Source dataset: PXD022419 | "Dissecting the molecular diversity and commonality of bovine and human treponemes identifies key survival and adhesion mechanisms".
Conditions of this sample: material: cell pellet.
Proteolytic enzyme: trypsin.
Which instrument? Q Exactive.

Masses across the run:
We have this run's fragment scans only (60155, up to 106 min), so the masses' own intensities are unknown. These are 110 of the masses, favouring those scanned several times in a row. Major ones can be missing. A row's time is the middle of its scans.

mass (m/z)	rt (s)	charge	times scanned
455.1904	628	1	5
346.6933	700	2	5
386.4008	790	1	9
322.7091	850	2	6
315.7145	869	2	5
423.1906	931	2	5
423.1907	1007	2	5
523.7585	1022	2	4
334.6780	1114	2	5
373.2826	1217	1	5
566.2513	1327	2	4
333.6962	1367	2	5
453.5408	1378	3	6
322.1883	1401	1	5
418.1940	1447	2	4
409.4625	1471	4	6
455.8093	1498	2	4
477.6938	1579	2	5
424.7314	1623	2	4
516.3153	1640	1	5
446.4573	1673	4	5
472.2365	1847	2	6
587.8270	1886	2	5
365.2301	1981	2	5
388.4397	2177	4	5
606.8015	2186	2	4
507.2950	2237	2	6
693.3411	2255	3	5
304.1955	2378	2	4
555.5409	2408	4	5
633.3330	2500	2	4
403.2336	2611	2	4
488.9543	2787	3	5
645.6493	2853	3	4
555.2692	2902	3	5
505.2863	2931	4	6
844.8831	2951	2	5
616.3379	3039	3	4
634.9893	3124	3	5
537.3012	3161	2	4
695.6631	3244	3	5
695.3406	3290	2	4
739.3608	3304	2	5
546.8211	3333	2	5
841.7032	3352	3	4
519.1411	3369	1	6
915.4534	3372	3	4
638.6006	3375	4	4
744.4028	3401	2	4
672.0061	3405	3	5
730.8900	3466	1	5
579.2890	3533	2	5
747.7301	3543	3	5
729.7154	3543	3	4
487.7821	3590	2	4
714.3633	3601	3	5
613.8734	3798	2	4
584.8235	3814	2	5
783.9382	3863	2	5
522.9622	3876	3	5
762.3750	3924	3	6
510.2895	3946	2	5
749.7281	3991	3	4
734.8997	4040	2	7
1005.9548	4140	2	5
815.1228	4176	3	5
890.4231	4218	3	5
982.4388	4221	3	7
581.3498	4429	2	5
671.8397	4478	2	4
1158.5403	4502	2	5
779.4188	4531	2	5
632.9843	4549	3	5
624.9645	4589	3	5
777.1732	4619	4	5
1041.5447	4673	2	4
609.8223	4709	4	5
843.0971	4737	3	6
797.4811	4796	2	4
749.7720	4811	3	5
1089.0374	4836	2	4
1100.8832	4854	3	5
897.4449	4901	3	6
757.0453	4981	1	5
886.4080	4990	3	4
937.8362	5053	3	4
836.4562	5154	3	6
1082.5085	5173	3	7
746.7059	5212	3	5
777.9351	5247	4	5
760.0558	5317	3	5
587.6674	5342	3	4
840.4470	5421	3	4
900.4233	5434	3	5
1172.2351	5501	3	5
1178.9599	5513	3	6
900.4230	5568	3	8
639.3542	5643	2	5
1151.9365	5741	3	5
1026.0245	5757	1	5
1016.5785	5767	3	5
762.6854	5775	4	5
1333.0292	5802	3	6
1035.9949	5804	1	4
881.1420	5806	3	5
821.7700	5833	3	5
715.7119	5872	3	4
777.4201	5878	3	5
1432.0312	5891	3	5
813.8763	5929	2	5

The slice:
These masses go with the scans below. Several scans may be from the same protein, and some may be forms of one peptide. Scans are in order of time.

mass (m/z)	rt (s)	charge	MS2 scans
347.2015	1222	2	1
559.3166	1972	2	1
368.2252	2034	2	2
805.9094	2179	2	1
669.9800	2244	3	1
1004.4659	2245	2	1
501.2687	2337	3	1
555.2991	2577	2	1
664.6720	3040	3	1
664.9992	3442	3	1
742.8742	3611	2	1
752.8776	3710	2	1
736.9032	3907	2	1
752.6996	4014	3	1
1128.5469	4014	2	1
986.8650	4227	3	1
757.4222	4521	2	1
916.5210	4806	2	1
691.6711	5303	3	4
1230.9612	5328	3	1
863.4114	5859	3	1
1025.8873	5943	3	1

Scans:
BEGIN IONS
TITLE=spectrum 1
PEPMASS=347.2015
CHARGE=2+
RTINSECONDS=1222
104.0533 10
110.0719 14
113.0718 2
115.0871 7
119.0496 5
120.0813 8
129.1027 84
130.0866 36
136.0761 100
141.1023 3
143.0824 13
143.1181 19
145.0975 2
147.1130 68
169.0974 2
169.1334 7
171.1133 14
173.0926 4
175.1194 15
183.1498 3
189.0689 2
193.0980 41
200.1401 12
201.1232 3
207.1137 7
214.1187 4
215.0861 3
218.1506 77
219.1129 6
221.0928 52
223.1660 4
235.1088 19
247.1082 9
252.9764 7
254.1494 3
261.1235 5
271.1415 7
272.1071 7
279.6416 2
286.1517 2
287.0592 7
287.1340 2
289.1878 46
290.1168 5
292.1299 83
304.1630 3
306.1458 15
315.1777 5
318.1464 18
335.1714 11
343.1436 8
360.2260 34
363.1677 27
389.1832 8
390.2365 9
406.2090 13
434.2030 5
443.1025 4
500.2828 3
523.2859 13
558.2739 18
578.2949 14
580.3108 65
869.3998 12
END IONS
Hits:
  IGYAAAK (prob. 0.99)
Protein: Universal bacterial protein YeaZ (yeaZ, A0A0B7GSZ8, Treponema phagedenis)
Annotation: {"115.0871": "internal AA-CO", "129.1027": "y1-H2O", "130.0866": "y1-NH3", "136.0761": "imm Y", "143.0824": "internal AA", "143.1181": "a2", "147.1130": "y1", "171.1133": "b2", "193.0980": "internal GY-CO", "200.1401": "y2-H2O", "201.1232": "y2-NH3", "207.1137": "internal YA-CO", "214.1187": "internal AAA", "218.1506": "y2", "221.0928": "internal GY", "235.1088": "internal YA", "289.1878": "y3", "292.1299": "internal GYA", "306.1458": "internal YAA", "360.2260": "y4", "363.1677": "internal GYAA", "523.2859": "y5", "580.3108": "y6"}

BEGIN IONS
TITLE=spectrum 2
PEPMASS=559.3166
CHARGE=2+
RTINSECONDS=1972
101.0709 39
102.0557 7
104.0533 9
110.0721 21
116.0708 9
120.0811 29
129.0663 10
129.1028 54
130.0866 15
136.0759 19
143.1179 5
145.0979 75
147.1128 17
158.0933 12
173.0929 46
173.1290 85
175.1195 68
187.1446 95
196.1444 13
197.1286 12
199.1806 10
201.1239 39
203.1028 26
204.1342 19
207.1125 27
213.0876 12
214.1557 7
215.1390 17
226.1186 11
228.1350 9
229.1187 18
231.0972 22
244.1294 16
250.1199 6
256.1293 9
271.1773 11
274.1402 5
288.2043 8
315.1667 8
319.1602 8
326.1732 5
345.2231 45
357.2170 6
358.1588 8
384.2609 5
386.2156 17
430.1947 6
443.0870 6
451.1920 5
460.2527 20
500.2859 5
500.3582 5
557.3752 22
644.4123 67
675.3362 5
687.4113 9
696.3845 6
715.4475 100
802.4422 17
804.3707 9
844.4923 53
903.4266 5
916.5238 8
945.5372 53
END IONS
Hits:
  TATEASGVIIR (prob. 0.99)
Protein: Response regulator (FUT82_13040, A0A0B7GU24, Treponema phagedenis)
Annotation: {"102.0557": "imm E", "145.0979": "a2", "158.0933": "y1-NH3", "173.0929": "b2", "175.1195": "y1", "226.1186": "internal SGV-H2O", "244.1294": "internal SGV", "256.1293": "b3-H2O", "271.1773": "y2-NH3", "274.1402": "b3", "288.2043": "y2", "315.1667": "internal ASGV", "357.2170": "internal SGVI", "384.2609": "y3-NH3", "500.3582": "y4", "557.3752": "y5", "644.4123": "y6", "715.4475": "y7", "844.4923": "y8", "945.5372": "y9"}

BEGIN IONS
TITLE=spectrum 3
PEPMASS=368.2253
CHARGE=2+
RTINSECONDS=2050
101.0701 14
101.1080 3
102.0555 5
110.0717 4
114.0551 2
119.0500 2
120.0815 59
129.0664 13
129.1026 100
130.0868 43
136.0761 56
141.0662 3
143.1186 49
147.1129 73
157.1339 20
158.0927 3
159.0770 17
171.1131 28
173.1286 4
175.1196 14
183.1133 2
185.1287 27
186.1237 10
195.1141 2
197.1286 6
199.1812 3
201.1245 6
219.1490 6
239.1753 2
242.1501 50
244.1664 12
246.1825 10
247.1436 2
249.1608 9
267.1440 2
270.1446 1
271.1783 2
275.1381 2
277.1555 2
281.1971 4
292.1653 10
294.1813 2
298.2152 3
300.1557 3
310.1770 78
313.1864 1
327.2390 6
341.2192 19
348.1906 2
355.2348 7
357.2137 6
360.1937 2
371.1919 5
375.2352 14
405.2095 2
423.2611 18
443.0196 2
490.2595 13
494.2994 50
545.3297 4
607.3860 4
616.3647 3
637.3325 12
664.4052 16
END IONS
Hits:
  AGIALYK (prob. 0.70)
  AGLAIYK (prob. 0.25)
Mass alone cannot separate the I and L versions.
Protein: AAA family ATPase (FUT82_11425, A0A0B7GT59, Treponema phagedenis)
Annotation (top candidate): {"101.0701": "a2", "101.1080": "imm K", "129.0664": "b2", "129.1026": "y1-H2O", "130.0868": "y1-NH3", "136.0761": "imm Y", "143.1186": "internal GI-CO", "147.1129": "y1", "157.1339": "internal IA-CO", "171.1131": "internal GI", "185.1287": "internal IA", "242.1501": "b3", "249.1608": "internal LY-CO", "277.1555": "internal LY", "292.1653": "y2-H2O", "298.2152": "internal IAL", "310.1770": "y2", "313.1864": "b4", "348.1906": "internal ALY", "355.2348": "internal GIAL", "423.2611": "y3", "494.2994": "y4", "607.3860": "y5", "664.4052": "y6"}

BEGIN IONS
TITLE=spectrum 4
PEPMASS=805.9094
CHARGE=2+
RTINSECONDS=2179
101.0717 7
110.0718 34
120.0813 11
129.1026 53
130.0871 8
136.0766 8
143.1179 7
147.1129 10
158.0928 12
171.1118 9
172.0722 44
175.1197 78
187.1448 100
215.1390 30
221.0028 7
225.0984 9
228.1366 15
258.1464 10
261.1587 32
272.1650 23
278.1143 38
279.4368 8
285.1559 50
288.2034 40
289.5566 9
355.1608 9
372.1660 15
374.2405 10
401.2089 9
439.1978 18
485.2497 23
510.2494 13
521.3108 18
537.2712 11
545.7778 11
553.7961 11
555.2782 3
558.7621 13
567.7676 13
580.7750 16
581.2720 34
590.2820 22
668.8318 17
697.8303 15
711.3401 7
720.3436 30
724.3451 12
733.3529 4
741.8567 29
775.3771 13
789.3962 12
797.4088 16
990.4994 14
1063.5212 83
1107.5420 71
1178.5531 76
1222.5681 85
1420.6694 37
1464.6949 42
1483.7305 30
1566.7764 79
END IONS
Hits: unassigned

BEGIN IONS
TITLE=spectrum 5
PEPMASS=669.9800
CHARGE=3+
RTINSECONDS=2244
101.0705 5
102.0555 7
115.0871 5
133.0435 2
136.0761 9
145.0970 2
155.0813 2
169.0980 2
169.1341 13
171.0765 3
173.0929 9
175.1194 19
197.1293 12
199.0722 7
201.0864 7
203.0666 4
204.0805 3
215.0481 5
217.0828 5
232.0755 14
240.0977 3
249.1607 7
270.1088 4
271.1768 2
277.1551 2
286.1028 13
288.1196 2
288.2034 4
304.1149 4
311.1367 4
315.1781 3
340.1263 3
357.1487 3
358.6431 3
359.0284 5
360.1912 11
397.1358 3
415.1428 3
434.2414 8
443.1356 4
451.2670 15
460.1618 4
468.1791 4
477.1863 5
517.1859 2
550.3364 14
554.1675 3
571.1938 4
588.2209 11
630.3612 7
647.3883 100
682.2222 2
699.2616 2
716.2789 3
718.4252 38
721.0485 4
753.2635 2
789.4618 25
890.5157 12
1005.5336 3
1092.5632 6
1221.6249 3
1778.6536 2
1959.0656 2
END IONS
Hits:
  AC[Carbamidomethyl]NNQQAESDTAAPVYIR (prob. 0.99)
Protein: Universal bacterial protein YeaZ (yeaZ, A0A0B7GSZ8, Treponema phagedenis)
Annotation: {"101.0705": "imm Q", "102.0555": "imm E", "133.0435": "imm C(cam)", "136.0761": "imm Y", "145.0970": "internal TA-CO", "155.0813": "internal TA-H2O", "169.0980": "internal AP", "169.1341": "internal PV-CO", "173.0929": "internal TA", "175.1194": "y1", "197.1293": "internal PV", "199.0722": "internal ES-H2O", "201.0864": "internal AE", "203.0666": "internal SD", "204.0805": "a2", "217.0828": "internal ES", "232.0755": "b2", "249.1607": "internal YI-CO", "270.1088": "internal AES-H2O", "271.1768": "y2-NH3", "277.1551": "internal YI", "286.1028": "internal SDT-H2O", "288.1196": "internal AES", "288.2034": "y2", "304.1149": "internal SDT", "360.1912": "internal PVY", "434.2414": "y3-NH3", "443.1356": "b4-NH3", "451.2670": "y3", "460.1618": "b4", "517.1859": "internal C[Carbamidomethyl]NNQ", "550.3364": "y4", "571.1938": "b5-NH3", "588.2209": "b5", "630.3612": "y5-NH3", "647.3883": "y5", "716.2789": "b6", "718.4252": "y6", "789.4618": "y7", "890.5157": "y8", "1005.5336": "y9", "1092.5632": "y10"}

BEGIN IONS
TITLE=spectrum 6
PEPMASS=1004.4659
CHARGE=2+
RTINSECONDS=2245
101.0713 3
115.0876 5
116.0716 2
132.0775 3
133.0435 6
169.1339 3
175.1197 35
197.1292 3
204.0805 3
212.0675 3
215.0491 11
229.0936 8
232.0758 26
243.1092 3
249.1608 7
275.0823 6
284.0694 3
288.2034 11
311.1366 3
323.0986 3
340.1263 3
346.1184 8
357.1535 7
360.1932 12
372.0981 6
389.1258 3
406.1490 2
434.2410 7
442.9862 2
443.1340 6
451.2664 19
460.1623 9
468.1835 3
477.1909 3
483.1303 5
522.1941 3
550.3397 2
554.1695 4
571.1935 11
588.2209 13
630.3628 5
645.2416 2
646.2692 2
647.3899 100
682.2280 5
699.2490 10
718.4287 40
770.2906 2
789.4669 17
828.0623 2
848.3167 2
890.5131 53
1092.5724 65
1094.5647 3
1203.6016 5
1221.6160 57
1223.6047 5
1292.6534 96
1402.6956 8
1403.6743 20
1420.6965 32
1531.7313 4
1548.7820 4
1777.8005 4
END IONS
The same neutral mass as scan 5, at another charge and at about the same time. Shared peaks include scan 5's y2, y3, y4, y5, y6, y7, y8 and y10.
Hits:
  AC[Carbamidomethyl]NNQQAESDTAAPVYIR (prob. 0.99)
Protein: Universal bacterial protein YeaZ (yeaZ, A0A0B7GSZ8, Treponema phagedenis)
Annotation: {"101.0713": "imm Q", "133.0435": "imm C(cam)", "169.1339": "internal PV-CO", "175.1197": "y1", "197.1292": "internal PV", "204.0805": "a2", "229.0936": "internal NN", "232.0758": "b2", "243.1092": "internal NQ", "275.0823": "internal C[Carbamidomethyl]N", "288.2034": "y2", "346.1184": "b3", "357.1535": "internal NNQ", "360.1932": "internal PVY", "389.1258": "internal C[Carbamidomethyl]NN", "434.2410": "y3-NH3", "443.1340": "b4-NH3", "451.2664": "y3", "460.1623": "b4", "550.3397": "y4", "571.1935": "b5-NH3", "588.2209": "b5", "630.3628": "y5-NH3", "647.3899": "y5", "699.2490": "b6-NH3", "718.4287": "y6", "770.2906": "b7-NH3", "789.4669": "y7", "890.5131": "y8", "1092.5724": "y10", "1203.6016": "y11-H2O", "1221.6160": "y11", "1292.6534": "y12", "1402.6956": "y13-H2O", "1403.6743": "y13-NH3", "1531.7313": "y14-NH3", "1548.7820": "y14"}

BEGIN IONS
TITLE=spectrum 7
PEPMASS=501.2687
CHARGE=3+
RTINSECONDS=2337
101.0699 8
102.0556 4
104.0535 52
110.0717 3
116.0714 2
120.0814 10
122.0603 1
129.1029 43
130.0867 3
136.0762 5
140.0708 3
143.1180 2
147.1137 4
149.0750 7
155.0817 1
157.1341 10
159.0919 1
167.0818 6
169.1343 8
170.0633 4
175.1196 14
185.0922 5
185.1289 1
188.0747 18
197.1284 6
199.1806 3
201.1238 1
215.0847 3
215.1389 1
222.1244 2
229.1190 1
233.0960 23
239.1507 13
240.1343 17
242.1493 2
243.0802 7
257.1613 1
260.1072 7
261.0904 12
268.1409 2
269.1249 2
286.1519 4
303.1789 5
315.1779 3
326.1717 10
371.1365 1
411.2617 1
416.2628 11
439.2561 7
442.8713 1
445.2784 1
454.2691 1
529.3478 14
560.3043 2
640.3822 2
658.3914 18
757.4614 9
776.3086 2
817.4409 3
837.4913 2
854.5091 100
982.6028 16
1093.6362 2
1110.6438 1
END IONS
Hits:
  MEMQKPVEIIQR (prob. 0.99)
Protein: AAA family ATPase (FUT82_11425, A0A0B7GT59, Treponema phagedenis)
Annotation: {"101.0699": "imm Q", "102.0556": "imm E", "104.0535": "imm M", "169.1343": "internal PV-CO", "175.1196": "y1", "197.1284": "internal PV", "201.1238": "internal VE-CO", "229.1190": "internal VE", "233.0960": "a2", "242.1493": "internal IQ", "243.0802": "b2-H2O", "257.1613": "internal QK", "260.1072": "internal MQ", "261.0904": "b2", "286.1519": "y2-NH3", "303.1789": "y2", "326.1717": "internal PVE", "416.2628": "y3", "439.2561": "internal PVEI", "454.2691": "internal KPVE", "529.3478": "y4", "640.3822": "y5-H2O", "658.3914": "y5", "757.4614": "y6", "837.4913": "y7-NH3", "854.5091": "y7", "982.6028": "y8", "1093.6362": "y9-NH3"}

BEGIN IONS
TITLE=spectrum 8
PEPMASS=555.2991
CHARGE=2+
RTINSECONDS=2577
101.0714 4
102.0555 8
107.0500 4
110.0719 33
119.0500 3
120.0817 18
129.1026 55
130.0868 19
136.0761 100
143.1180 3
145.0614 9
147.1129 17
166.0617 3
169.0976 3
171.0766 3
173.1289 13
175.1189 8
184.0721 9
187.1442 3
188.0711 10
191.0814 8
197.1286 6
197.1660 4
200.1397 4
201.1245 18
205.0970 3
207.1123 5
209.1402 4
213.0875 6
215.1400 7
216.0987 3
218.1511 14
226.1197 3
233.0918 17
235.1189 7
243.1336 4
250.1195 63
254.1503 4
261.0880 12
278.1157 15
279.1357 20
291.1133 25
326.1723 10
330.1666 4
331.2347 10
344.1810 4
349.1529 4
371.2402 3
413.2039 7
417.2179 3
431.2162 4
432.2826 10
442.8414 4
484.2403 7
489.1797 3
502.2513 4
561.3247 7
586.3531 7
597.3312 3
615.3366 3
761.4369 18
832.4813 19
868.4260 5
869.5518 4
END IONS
Hits:
  NYASLETLAK (prob. 0.99)
Protein: Response regulator (FUT82_13040, A0A0B7GU24, Treponema phagedenis)
Annotation: {"102.0555": "imm E", "129.1026": "y1-H2O", "130.0868": "y1-NH3", "136.0761": "imm Y", "147.1129": "y1", "187.1442": "internal TL-CO", "197.1286": "internal TL-H2O", "200.1397": "y2-H2O", "201.1245": "y2-NH3", "215.1400": "internal TL", "218.1511": "y2", "243.1336": "internal LE", "250.1195": "a2", "261.0880": "b2-NH3", "278.1157": "b2", "326.1723": "internal LET-H2O", "330.1666": "internal SLE", "331.2347": "y3", "344.1810": "internal LET", "349.1529": "b3", "431.2162": "internal SLET", "432.2826": "y4", "561.3247": "y5", "761.4369": "y7", "832.4813": "y8"}

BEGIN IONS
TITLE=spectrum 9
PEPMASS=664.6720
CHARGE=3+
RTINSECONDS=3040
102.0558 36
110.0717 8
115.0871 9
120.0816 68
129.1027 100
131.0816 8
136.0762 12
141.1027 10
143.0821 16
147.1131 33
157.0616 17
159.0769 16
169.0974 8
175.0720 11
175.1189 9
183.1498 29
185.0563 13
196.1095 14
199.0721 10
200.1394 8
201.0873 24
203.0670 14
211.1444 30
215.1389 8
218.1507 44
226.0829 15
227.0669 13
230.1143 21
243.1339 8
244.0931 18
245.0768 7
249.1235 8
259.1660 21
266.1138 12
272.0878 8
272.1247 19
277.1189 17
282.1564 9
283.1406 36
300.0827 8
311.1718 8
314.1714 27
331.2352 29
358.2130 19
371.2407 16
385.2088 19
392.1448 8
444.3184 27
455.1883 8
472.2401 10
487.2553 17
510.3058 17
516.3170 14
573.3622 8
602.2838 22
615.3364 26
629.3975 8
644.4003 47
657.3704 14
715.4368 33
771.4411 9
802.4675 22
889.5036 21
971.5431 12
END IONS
Hits:
  NGKPLFEDSDSSAAELLAK (prob. 0.99)
Protein: Universal bacterial protein YeaZ (yeaZ, A0A0B7GSZ8, Treponema phagedenis)
Annotation: {"102.0558": "imm E", "120.0816": "imm F", "129.1027": "y1-H2O", "147.1131": "y1", "200.1394": "y2-H2O", "218.1507": "y2", "230.1143": "internal SAA", "272.1247": "internal AAE", "282.1564": "b3-H2O", "283.1406": "b3-NH3", "314.1714": "internal AEL", "331.2352": "y3", "358.2130": "internal PLF", "385.2088": "internal AAEL", "392.1448": "internal FED", "444.3184": "y4", "487.2553": "internal PLFE", "510.3058": "b5", "573.3622": "y5", "602.2838": "internal PLFED", "644.4003": "y6", "657.3704": "b6", "715.4368": "y7", "802.4675": "y8", "889.5036": "y9"}

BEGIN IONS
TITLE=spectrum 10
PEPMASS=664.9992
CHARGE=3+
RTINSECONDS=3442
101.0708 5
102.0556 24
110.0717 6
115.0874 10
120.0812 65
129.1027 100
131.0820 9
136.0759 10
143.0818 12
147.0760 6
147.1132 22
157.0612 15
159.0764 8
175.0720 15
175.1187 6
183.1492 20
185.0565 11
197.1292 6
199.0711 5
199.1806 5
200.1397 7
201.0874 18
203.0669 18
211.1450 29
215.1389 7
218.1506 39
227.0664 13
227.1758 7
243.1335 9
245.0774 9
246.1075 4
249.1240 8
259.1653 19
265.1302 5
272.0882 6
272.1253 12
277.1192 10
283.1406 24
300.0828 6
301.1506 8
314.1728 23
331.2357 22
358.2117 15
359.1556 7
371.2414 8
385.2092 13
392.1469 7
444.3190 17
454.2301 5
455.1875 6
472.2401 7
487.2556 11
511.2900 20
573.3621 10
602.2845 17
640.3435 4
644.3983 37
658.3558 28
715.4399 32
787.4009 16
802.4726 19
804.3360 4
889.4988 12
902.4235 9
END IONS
Relative to scan 9, the neutral mass is about 0.98 Da heavier. Recurring here: that scan's y2, y3, y4, y5, y6, y7, y8 and y9. Moved by the same mass: scan 9's b5 to 511.2900, b6 to 658.3558.
Hits:
  N[Deamidated]GKPLFEDSDSSAAELLAK (prob. 0.98)
Protein: Universal bacterial protein YeaZ (yeaZ, A0A0B7GSZ8, Treponema phagedenis)
Annotation: {"102.0556": "imm E", "120.0812": "imm F", "129.1027": "y1-H2O", "147.1132": "y1", "200.1397": "y2-H2O", "218.1506": "y2", "246.1075": "internal SSA", "272.1253": "internal AAE", "283.1406": "b3-H2O", "301.1506": "b3", "314.1728": "internal AEL", "331.2357": "y3", "358.2117": "internal PLF", "359.1556": "internal SAAE", "385.2092": "internal AAEL", "392.1469": "internal FED", "444.3190": "y4", "487.2556": "internal PLFE", "511.2900": "b5", "573.3621": "y5", "602.2845": "internal PLFED", "640.3435": "b6-H2O", "644.3983": "y6", "658.3558": "b6", "715.4399": "y7", "787.4009": "b7", "802.4726": "y8", "889.4988": "y9", "902.4235": "b8"}

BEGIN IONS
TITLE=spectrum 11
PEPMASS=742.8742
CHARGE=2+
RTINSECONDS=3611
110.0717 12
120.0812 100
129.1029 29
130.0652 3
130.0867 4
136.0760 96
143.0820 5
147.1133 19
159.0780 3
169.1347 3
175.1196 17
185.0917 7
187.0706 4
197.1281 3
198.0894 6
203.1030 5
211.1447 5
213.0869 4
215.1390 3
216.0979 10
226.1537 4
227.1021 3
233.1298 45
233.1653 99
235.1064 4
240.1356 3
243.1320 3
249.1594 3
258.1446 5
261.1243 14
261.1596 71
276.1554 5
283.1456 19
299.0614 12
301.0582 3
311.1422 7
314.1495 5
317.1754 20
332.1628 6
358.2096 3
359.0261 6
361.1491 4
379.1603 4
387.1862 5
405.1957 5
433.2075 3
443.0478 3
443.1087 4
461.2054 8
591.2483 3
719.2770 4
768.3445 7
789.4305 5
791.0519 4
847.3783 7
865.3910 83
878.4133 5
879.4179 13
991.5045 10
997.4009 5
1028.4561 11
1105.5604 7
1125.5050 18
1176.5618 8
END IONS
Hits:
  LFVPYPSFEEEK (prob. 0.99)
Protein: AAA family ATPase (FUT82_11425, A0A0B7GT59, Treponema phagedenis)
Annotation: {"120.0812": "imm F", "129.1029": "y1-H2O", "130.0867": "y1-NH3", "136.0760": "imm Y", "147.1133": "y1", "169.1347": "internal VP-CO", "185.0917": "internal PS", "197.1281": "internal VP", "233.1298": "internal PY-CO", "233.1653": "a2", "235.1064": "internal SF", "258.1446": "y2-H2O", "261.1243": "internal PY", "261.1596": "b2", "276.1554": "y2", "314.1495": "internal PSF-H2O", "332.1628": "internal PSF", "387.1862": "y3-H2O", "405.1957": "y3", "433.2075": "y7++", "461.2054": "internal PSFE", "768.3445": "y6", "847.3783": "y7-H2O", "865.3910": "y7", "1028.4561": "y8", "1125.5050": "y9"}

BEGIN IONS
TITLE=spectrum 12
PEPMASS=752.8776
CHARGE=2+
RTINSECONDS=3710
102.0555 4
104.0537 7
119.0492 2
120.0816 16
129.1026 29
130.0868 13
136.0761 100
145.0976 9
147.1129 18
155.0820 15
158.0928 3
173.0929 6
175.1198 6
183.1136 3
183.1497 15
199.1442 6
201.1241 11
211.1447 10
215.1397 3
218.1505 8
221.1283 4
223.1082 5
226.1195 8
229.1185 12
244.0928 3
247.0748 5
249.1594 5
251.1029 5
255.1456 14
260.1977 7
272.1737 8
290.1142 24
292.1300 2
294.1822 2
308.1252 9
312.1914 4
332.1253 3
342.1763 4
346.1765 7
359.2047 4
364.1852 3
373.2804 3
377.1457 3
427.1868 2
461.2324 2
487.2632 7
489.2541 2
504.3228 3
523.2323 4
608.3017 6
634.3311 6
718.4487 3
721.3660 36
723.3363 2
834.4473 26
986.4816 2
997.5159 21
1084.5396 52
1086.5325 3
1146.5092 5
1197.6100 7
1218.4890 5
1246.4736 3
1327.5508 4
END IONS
Hits:
  GSYLSYISFGASPR (prob. 0.99)
Protein: AAA family ATPase (FUT82_11425, A0A0B7GT59, Treponema phagedenis)
Annotation: {"120.0816": "imm F", "136.0761": "imm Y", "158.0928": "y1-NH3", "175.1198": "y1", "183.1136": "internal LS-H2O", "201.1241": "internal LS", "223.1082": "internal SY-CO", "251.1029": "internal SY", "255.1456": "y2-NH3", "272.1737": "y2", "290.1142": "b3-H2O", "292.1300": "internal SFG", "308.1252": "b3", "342.1763": "y3-NH3", "346.1765": "internal SYL-H2O", "359.2047": "y3", "364.1852": "internal SYL", "487.2632": "y5", "634.3311": "y6", "721.3660": "y7", "834.4473": "y8", "997.5159": "y9", "1084.5396": "y10"}

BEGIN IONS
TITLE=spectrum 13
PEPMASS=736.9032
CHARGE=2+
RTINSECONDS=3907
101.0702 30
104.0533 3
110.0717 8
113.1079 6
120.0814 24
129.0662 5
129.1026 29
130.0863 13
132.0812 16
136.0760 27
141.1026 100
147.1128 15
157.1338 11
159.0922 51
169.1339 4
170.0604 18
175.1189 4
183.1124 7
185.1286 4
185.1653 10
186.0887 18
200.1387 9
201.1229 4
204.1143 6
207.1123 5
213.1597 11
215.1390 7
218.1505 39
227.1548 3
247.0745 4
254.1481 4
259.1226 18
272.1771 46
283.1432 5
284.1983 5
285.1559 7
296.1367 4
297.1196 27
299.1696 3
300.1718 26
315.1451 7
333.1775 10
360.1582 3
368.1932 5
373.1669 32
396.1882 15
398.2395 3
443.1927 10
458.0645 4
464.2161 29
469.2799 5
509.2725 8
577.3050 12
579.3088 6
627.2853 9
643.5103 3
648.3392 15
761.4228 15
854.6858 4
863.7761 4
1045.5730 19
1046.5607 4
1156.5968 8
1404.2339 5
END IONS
Hits:
  LWQGQVLAIMDAK (prob. 0.99)
Protein: Universal bacterial protein YeaZ (yeaZ, A0A0B7GSZ8, Treponema phagedenis)
Annotation: {"101.0702": "imm Q", "104.0533": "imm M", "129.1026": "y1-H2O", "130.0863": "y1-NH3", "147.1128": "y1", "159.0922": "imm W", "200.1387": "y2-H2O", "201.1229": "y2-NH3", "218.1505": "y2", "272.1771": "a2", "284.1983": "internal VLA", "285.1559": "internal GQV", "300.1718": "b2", "333.1775": "y3", "360.1582": "internal IMD", "398.2395": "internal GQVL", "464.2161": "y4", "577.3050": "y5", "648.3392": "y6", "761.4228": "y7", "1045.5730": "y10", "1156.5968": "y11-NH3"}

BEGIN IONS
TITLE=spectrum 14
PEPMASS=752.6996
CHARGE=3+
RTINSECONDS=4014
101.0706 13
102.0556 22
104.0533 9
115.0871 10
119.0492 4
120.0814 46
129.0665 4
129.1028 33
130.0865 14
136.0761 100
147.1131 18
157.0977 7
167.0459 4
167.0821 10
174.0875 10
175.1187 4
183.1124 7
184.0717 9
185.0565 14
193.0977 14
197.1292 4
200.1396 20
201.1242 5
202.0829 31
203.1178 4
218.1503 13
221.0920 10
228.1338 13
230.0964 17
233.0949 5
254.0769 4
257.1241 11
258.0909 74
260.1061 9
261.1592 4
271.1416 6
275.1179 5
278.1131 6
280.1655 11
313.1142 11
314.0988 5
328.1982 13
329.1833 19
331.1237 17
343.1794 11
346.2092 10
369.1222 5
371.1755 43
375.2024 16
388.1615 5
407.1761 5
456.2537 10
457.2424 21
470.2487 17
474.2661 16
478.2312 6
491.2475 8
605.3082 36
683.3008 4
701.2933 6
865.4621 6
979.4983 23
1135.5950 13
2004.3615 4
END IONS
Hits:
  NSEPC[Carbamidomethyl]IVTGYGVNLFMQQAK (prob. 0.99)
Protein: Universal bacterial protein YeaZ (yeaZ, A0A0B7GSZ8, Treponema phagedenis)
Annotation: {"101.0706": "imm Q", "102.0556": "imm E", "104.0533": "imm M", "120.0814": "imm F", "129.1028": "y1-H2O", "130.0865": "y1-NH3", "136.0761": "imm Y", "147.1131": "y1", "157.0977": "internal GV", "174.0875": "a2", "184.0717": "b2-H2O", "185.0565": "b2-NH3", "193.0977": "internal GY-CO", "200.1396": "y2-H2O", "201.1242": "y2-NH3", "202.0829": "b2", "218.1503": "y2", "221.0920": "internal GY", "228.1338": "internal NL", "230.0964": "internal PC[Carbamidomethyl]-CO", "257.1241": "internal QQ", "258.0909": "internal PC[Carbamidomethyl]", "260.1061": "internal MQ", "261.1592": "internal LF", "271.1416": "internal GVN", "278.1131": "internal GYG", "313.1142": "b3-H2O", "314.0988": "b3-NH3", "328.1982": "y3-H2O", "329.1833": "y3-NH3", "331.1237": "b3", "346.2092": "y3", "371.1755": "internal PC[Carbamidomethyl]I", "375.2024": "internal NLF", "407.1761": "internal FMQ", "456.2537": "y4-H2O", "457.2424": "y4-NH3", "474.2661": "y4", "605.3082": "y5", "701.2933": "b6", "865.4621": "y7", "979.4983": "y8", "1135.5950": "y10"}

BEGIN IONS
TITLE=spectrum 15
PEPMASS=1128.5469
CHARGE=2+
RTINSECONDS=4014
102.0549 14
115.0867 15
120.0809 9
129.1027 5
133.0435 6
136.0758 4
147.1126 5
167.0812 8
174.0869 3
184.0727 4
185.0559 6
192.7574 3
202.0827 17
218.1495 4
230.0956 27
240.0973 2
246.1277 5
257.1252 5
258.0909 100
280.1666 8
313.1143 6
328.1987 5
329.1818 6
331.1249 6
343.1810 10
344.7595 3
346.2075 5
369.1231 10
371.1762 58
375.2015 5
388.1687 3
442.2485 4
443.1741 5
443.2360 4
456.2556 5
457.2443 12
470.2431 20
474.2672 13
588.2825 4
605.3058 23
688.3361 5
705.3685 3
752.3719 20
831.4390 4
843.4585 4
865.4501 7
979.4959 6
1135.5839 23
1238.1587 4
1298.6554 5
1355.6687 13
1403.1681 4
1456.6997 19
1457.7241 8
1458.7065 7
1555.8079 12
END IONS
The same neutral mass as scan 14, in a different charge state and at about the same time. Shared peaks include scan 14's y1, y2, y3, y4, y5, y7, y8 and y10.
Hits:
  NSEPC[Carbamidomethyl]IVTGYGVNLFMQQAK (prob. 0.99)
Protein: Universal bacterial protein YeaZ (yeaZ, A0A0B7GSZ8, Treponema phagedenis)
Annotation: {"102.0549": "imm E", "120.0809": "imm F", "129.1027": "y1-H2O", "133.0435": "imm C(cam)", "136.0758": "imm Y", "147.1126": "y1", "174.0869": "a2", "184.0727": "b2-H2O", "185.0559": "b2-NH3", "202.0827": "b2", "218.1495": "y2", "313.1143": "b3-H2O", "328.1987": "y3-H2O", "329.1818": "y3-NH3", "331.1249": "b3", "346.2075": "y3", "371.1762": "internal PC[Carbamidomethyl]I", "375.2015": "internal NLF", "456.2556": "y4-H2O", "457.2443": "y4-NH3", "470.2431": "internal PC[Carbamidomethyl]IV", "474.2672": "y4", "588.2825": "y5-NH3", "605.3058": "y5", "752.3719": "y6", "865.4501": "y7", "979.4959": "y8", "1135.5839": "y10", "1298.6554": "y11", "1355.6687": "y12", "1456.6997": "y13", "1555.8079": "y14"}

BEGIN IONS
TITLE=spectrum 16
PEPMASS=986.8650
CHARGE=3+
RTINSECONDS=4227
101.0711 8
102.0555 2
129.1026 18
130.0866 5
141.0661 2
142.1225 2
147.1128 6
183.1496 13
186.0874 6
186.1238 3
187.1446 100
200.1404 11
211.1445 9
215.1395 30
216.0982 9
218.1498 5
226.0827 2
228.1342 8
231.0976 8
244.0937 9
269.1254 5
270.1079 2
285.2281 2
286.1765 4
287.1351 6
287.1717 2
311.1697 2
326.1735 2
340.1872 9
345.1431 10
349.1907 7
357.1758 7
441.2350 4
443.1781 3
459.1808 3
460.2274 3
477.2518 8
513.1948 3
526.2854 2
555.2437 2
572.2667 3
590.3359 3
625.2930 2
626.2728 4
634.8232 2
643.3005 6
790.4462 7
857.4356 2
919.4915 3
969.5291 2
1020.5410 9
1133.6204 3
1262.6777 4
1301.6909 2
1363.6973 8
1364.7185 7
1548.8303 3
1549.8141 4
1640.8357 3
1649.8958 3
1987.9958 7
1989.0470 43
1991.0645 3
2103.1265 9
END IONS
Hits:
  TIANTENIIPIETGKTELTESLLQMAK (prob. 0.99)
Protein: Universal bacterial protein YeaZ (yeaZ, A0A0B7GSZ8, Treponema phagedenis)
Annotation: {"101.0711": "imm Q", "102.0555": "imm E", "129.1026": "y1-H2O", "130.0866": "y1-NH3", "147.1128": "y1", "183.1496": "internal IP-CO", "186.0874": "internal AN", "186.1238": "internal GK", "187.1446": "a2", "200.1404": "y2-H2O", "211.1445": "internal IP", "215.1395": "b2", "216.0982": "internal NT", "218.1498": "y2", "226.0827": "internal EN-H2O", "228.1342": "internal NI", "231.0976": "internal TE", "244.0937": "internal EN", "269.1254": "internal ANT-H2O", "286.1765": "b3", "287.1351": "internal ANT", "287.1717": "internal TGK", "340.1872": "internal PIE", "345.1431": "internal NTE", "349.1907": "y3", "357.1758": "internal ENI", "441.2350": "internal PIET", "459.1808": "internal NTEN", "460.2274": "y4-NH3", "477.2518": "y4", "590.3359": "y5", "790.4462": "y7", "857.4356": "b8", "919.4915": "y8", "1020.5410": "y9", "1133.6204": "y10", "1262.6777": "y11", "1363.6973": "y12", "1548.8303": "y14", "1649.8958": "y15", "1989.0470": "y18"}

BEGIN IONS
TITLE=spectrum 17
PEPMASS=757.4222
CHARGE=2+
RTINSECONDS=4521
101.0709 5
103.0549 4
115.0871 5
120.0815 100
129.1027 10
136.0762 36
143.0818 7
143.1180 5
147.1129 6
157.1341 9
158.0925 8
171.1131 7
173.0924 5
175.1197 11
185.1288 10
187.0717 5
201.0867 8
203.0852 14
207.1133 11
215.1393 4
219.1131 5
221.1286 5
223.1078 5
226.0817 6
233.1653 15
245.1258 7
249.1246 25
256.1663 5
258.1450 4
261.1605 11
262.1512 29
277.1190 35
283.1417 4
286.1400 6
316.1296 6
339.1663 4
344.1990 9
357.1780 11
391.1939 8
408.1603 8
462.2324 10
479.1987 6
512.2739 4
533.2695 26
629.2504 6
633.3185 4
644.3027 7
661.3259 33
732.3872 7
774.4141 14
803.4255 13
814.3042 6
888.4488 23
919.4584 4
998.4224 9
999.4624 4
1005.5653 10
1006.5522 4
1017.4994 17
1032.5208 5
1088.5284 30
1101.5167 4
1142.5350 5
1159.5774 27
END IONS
Hits:
  FLTFPTLEALAYK (prob. 0.90)
Protein: Universal bacterial protein YeaZ (yeaZ, A0A0B7GSZ8, Treponema phagedenis)
Annotation: {"120.0815": "imm F", "129.1027": "y1-H2O", "136.0762": "imm Y", "147.1129": "y1", "233.1653": "a2", "256.1663": "internal ALA", "261.1605": "b2", "344.1990": "b3-H2O", "512.2739": "internal PTLEA", "1005.5653": "y9"}

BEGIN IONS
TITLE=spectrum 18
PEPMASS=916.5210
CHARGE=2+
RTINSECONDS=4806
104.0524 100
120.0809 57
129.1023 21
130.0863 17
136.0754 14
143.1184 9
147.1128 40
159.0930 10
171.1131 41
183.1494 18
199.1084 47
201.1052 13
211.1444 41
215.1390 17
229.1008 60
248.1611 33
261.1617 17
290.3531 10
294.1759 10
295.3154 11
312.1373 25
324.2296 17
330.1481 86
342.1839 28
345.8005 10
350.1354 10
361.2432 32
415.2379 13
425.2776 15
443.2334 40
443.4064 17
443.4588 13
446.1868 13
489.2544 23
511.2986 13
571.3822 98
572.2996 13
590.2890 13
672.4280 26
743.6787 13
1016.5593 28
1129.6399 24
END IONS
Hits:
  TPMIFLLSAADTPLLTK (prob. 0.99)
Protein: Response regulator (FUT82_13040, A0A0B7GU24, Treponema phagedenis)
Annotation: {"104.0524": "imm M", "120.0809": "imm F", "129.1023": "y1-H2O", "130.0863": "y1-NH3", "147.1128": "y1", "171.1131": "a2", "183.1494": "internal PL-CO", "199.1084": "b2", "201.1052": "internal PM-CO", "211.1444": "internal PL", "215.1390": "internal LT", "229.1008": "internal PM", "248.1611": "y2", "261.1617": "internal IF", "312.1373": "b3-H2O", "324.2296": "internal PLL", "330.1481": "b3", "342.1839": "internal PMI", "361.2432": "y3", "415.2379": "a4", "425.2776": "internal TPLL", "443.2334": "b4", "489.2544": "internal PMIF", "571.3822": "y5", "572.2996": "b5-H2O", "672.4280": "y6", "1016.5593": "y10", "1129.6399": "y11"}

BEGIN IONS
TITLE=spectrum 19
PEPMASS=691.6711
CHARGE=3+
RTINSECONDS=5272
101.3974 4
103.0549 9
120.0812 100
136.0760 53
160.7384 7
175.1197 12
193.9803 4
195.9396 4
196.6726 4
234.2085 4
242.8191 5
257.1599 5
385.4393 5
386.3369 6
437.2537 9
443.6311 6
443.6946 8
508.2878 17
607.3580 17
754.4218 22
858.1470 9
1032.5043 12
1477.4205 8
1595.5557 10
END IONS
Hits: none found

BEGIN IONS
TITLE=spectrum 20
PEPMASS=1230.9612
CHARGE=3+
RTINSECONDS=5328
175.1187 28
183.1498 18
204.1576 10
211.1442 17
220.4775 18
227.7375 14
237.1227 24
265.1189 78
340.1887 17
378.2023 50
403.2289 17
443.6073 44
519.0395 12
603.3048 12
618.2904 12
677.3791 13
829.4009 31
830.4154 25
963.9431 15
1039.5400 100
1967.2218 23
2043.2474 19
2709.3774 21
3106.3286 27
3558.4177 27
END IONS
Hits:
  TYILPEPFFVLATQNPIEQEGTYPLPEAELDR (prob. 0.60)
Protein: AAA family ATPase (FUT82_11425, A0A0B7GT59, Treponema phagedenis), if the peptide is right
Annotation: {"175.1187": "y1", "183.1498": "internal LP-CO", "211.1442": "internal LP", "237.1227": "a2", "265.1189": "b2", "340.1887": "internal LPE", "378.2023": "b3", "403.2289": "y3", "603.3048": "y5", "618.2904": "internal PEPFF", "829.4009": "y7", "1039.5400": "y9"}

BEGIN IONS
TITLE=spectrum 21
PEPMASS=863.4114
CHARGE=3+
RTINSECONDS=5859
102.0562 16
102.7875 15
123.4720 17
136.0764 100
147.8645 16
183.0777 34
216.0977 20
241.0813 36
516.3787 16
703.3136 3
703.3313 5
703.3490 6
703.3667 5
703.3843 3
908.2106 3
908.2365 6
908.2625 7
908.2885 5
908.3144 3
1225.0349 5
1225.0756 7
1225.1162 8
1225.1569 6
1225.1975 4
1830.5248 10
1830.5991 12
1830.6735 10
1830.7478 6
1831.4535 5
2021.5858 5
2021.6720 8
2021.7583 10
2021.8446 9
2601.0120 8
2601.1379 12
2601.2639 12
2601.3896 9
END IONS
Hits: not identified

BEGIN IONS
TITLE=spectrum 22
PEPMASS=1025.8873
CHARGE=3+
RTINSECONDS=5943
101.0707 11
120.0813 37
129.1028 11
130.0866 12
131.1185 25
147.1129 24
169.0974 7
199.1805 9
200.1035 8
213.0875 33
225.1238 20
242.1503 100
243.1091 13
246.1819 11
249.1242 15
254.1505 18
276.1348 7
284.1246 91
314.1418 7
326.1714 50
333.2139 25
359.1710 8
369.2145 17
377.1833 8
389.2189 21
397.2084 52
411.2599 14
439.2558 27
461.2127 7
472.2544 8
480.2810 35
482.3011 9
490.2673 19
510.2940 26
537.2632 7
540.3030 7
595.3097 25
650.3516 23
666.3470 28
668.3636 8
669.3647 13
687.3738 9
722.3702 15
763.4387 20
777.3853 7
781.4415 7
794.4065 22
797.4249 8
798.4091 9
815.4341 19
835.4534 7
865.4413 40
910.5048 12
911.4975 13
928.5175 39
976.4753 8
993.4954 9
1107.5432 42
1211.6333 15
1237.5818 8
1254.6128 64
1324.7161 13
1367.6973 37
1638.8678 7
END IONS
Hits:
  IQFTPDLLPADLIGTLIFNQAQADFSVK (prob. 0.99)
Protein: AAA family ATPase (FUT82_11425, A0A0B7GT59, Treponema phagedenis)
Annotation: {"101.0707": "imm Q", "120.0813": "imm F", "129.1028": "y1-H2O", "130.0866": "y1-NH3", "147.1129": "y1", "169.0974": "internal PA", "200.1035": "internal QA", "213.0875": "internal PD", "225.1238": "b2-NH3", "242.1503": "b2", "243.1091": "internal NQ", "246.1819": "y2", "249.1242": "internal FT", "276.1348": "internal QF", "284.1246": "internal PAD", "326.1714": "internal PDL", "333.2139": "y3", "359.1710": "internal QFT-H2O", "377.1833": "internal QFT", "389.2189": "b3", "397.2084": "internal LPAD", "439.2558": "internal PDLL", "461.2127": "internal FNQA", "472.2544": "b4-H2O", "480.2810": "y4", "490.2673": "b4", "510.2940": "internal PADLI", "595.3097": "y5", "666.3470": "y6", "777.3853": "y7-NH3", "794.4065": "y7", "797.4249": "b7-H2O", "798.4091": "b7-NH3", "815.4341": "b7", "865.4413": "y8", "910.5048": "b8-H2O", "911.4975": "b8-NH3", "928.5175": "b8", "976.4753": "y9-NH3", "993.4954": "y9", "1107.5432": "y10", "1211.6333": "b11", "1237.5818": "y11-NH3", "1254.6128": "y11", "1324.7161": "b12", "1367.6973": "y12"}

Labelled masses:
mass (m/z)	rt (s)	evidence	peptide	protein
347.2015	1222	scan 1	IGYAAAK	yeaZ
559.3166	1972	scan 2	TATEASGVIIR	Response regulator (A0A0B7GU24)
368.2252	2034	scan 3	AGIALYK (I or L uncertain)	AAA family ATPase (A0A0B7GT59)
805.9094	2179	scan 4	unassigned	-
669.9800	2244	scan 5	AC[Carbamidomethyl]NNQQAESDTAAPVYIR	yeaZ
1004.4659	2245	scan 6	AC[Carbamidomethyl]NNQQAESDTAAPVYIR	yeaZ
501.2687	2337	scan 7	MEMQKPVEIIQR	AAA family ATPase (A0A0B7GT59)
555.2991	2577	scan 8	NYASLETLAK	Response regulator (A0A0B7GU24)
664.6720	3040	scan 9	NGKPLFEDSDSSAAELLAK	yeaZ
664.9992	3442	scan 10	N[Deamidated]GKPLFEDSDSSAAELLAK	yeaZ
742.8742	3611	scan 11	LFVPYPSFEEEK	AAA family ATPase (A0A0B7GT59)
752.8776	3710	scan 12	GSYLSYISFGASPR	AAA family ATPase (A0A0B7GT59)
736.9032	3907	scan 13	LWQGQVLAIMDAK	yeaZ
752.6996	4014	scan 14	NSEPC[Carbamidomethyl]IVTGYGVNLFMQQAK	yeaZ
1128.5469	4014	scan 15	NSEPC[Carbamidomethyl]IVTGYGVNLFMQQAK	yeaZ
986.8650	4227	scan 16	TIANTENIIPIETGKTELTESLLQMAK	yeaZ
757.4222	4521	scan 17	FLTFPTLEALAYK	yeaZ
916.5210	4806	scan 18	TPMIFLLSAADTPLLTK	Response regulator (A0A0B7GU24)
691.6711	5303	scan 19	unassigned	-
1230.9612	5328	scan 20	TYILPEPFFVLATQNPIEQEGTYPLPEAELDR (uncertain)	AAA family ATPase (A0A0B7GT59), if the peptide is right
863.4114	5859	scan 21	unassigned	-
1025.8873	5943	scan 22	IQFTPDLLPADLIGTLIFNQAQADFSVK	AAA family ATPase (A0A0B7GT59)

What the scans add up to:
- Scans 1, 5, 6, 9, 10, 13, 14, 15, 16 and 17: 7 peptides of Universal bacterial protein YeaZ (yeaZ, A0A0B7GSZ8, Treponema phagedenis). These scans cover residues 73-79, 89-101, 104-116, 127-145 and 148-212 of its 219 residues.
- Scans 2, 8 and 18: 3 peptides of Response regulator (FUT82_13040, A0A0B7GU24, Treponema phagedenis). These scans cover residues 82-98, 147-156 and 216-226 of its 235 residues.
- Scans 3, 7, 11, 12 and 22: 5 peptides of AAA family ATPase (FUT82_11425, A0A0B7GT59, Treponema phagedenis). These scans cover residues 1-12, 69-96, 172-183 and 252-272 of its 330 residues. Scan 20 may belong here too.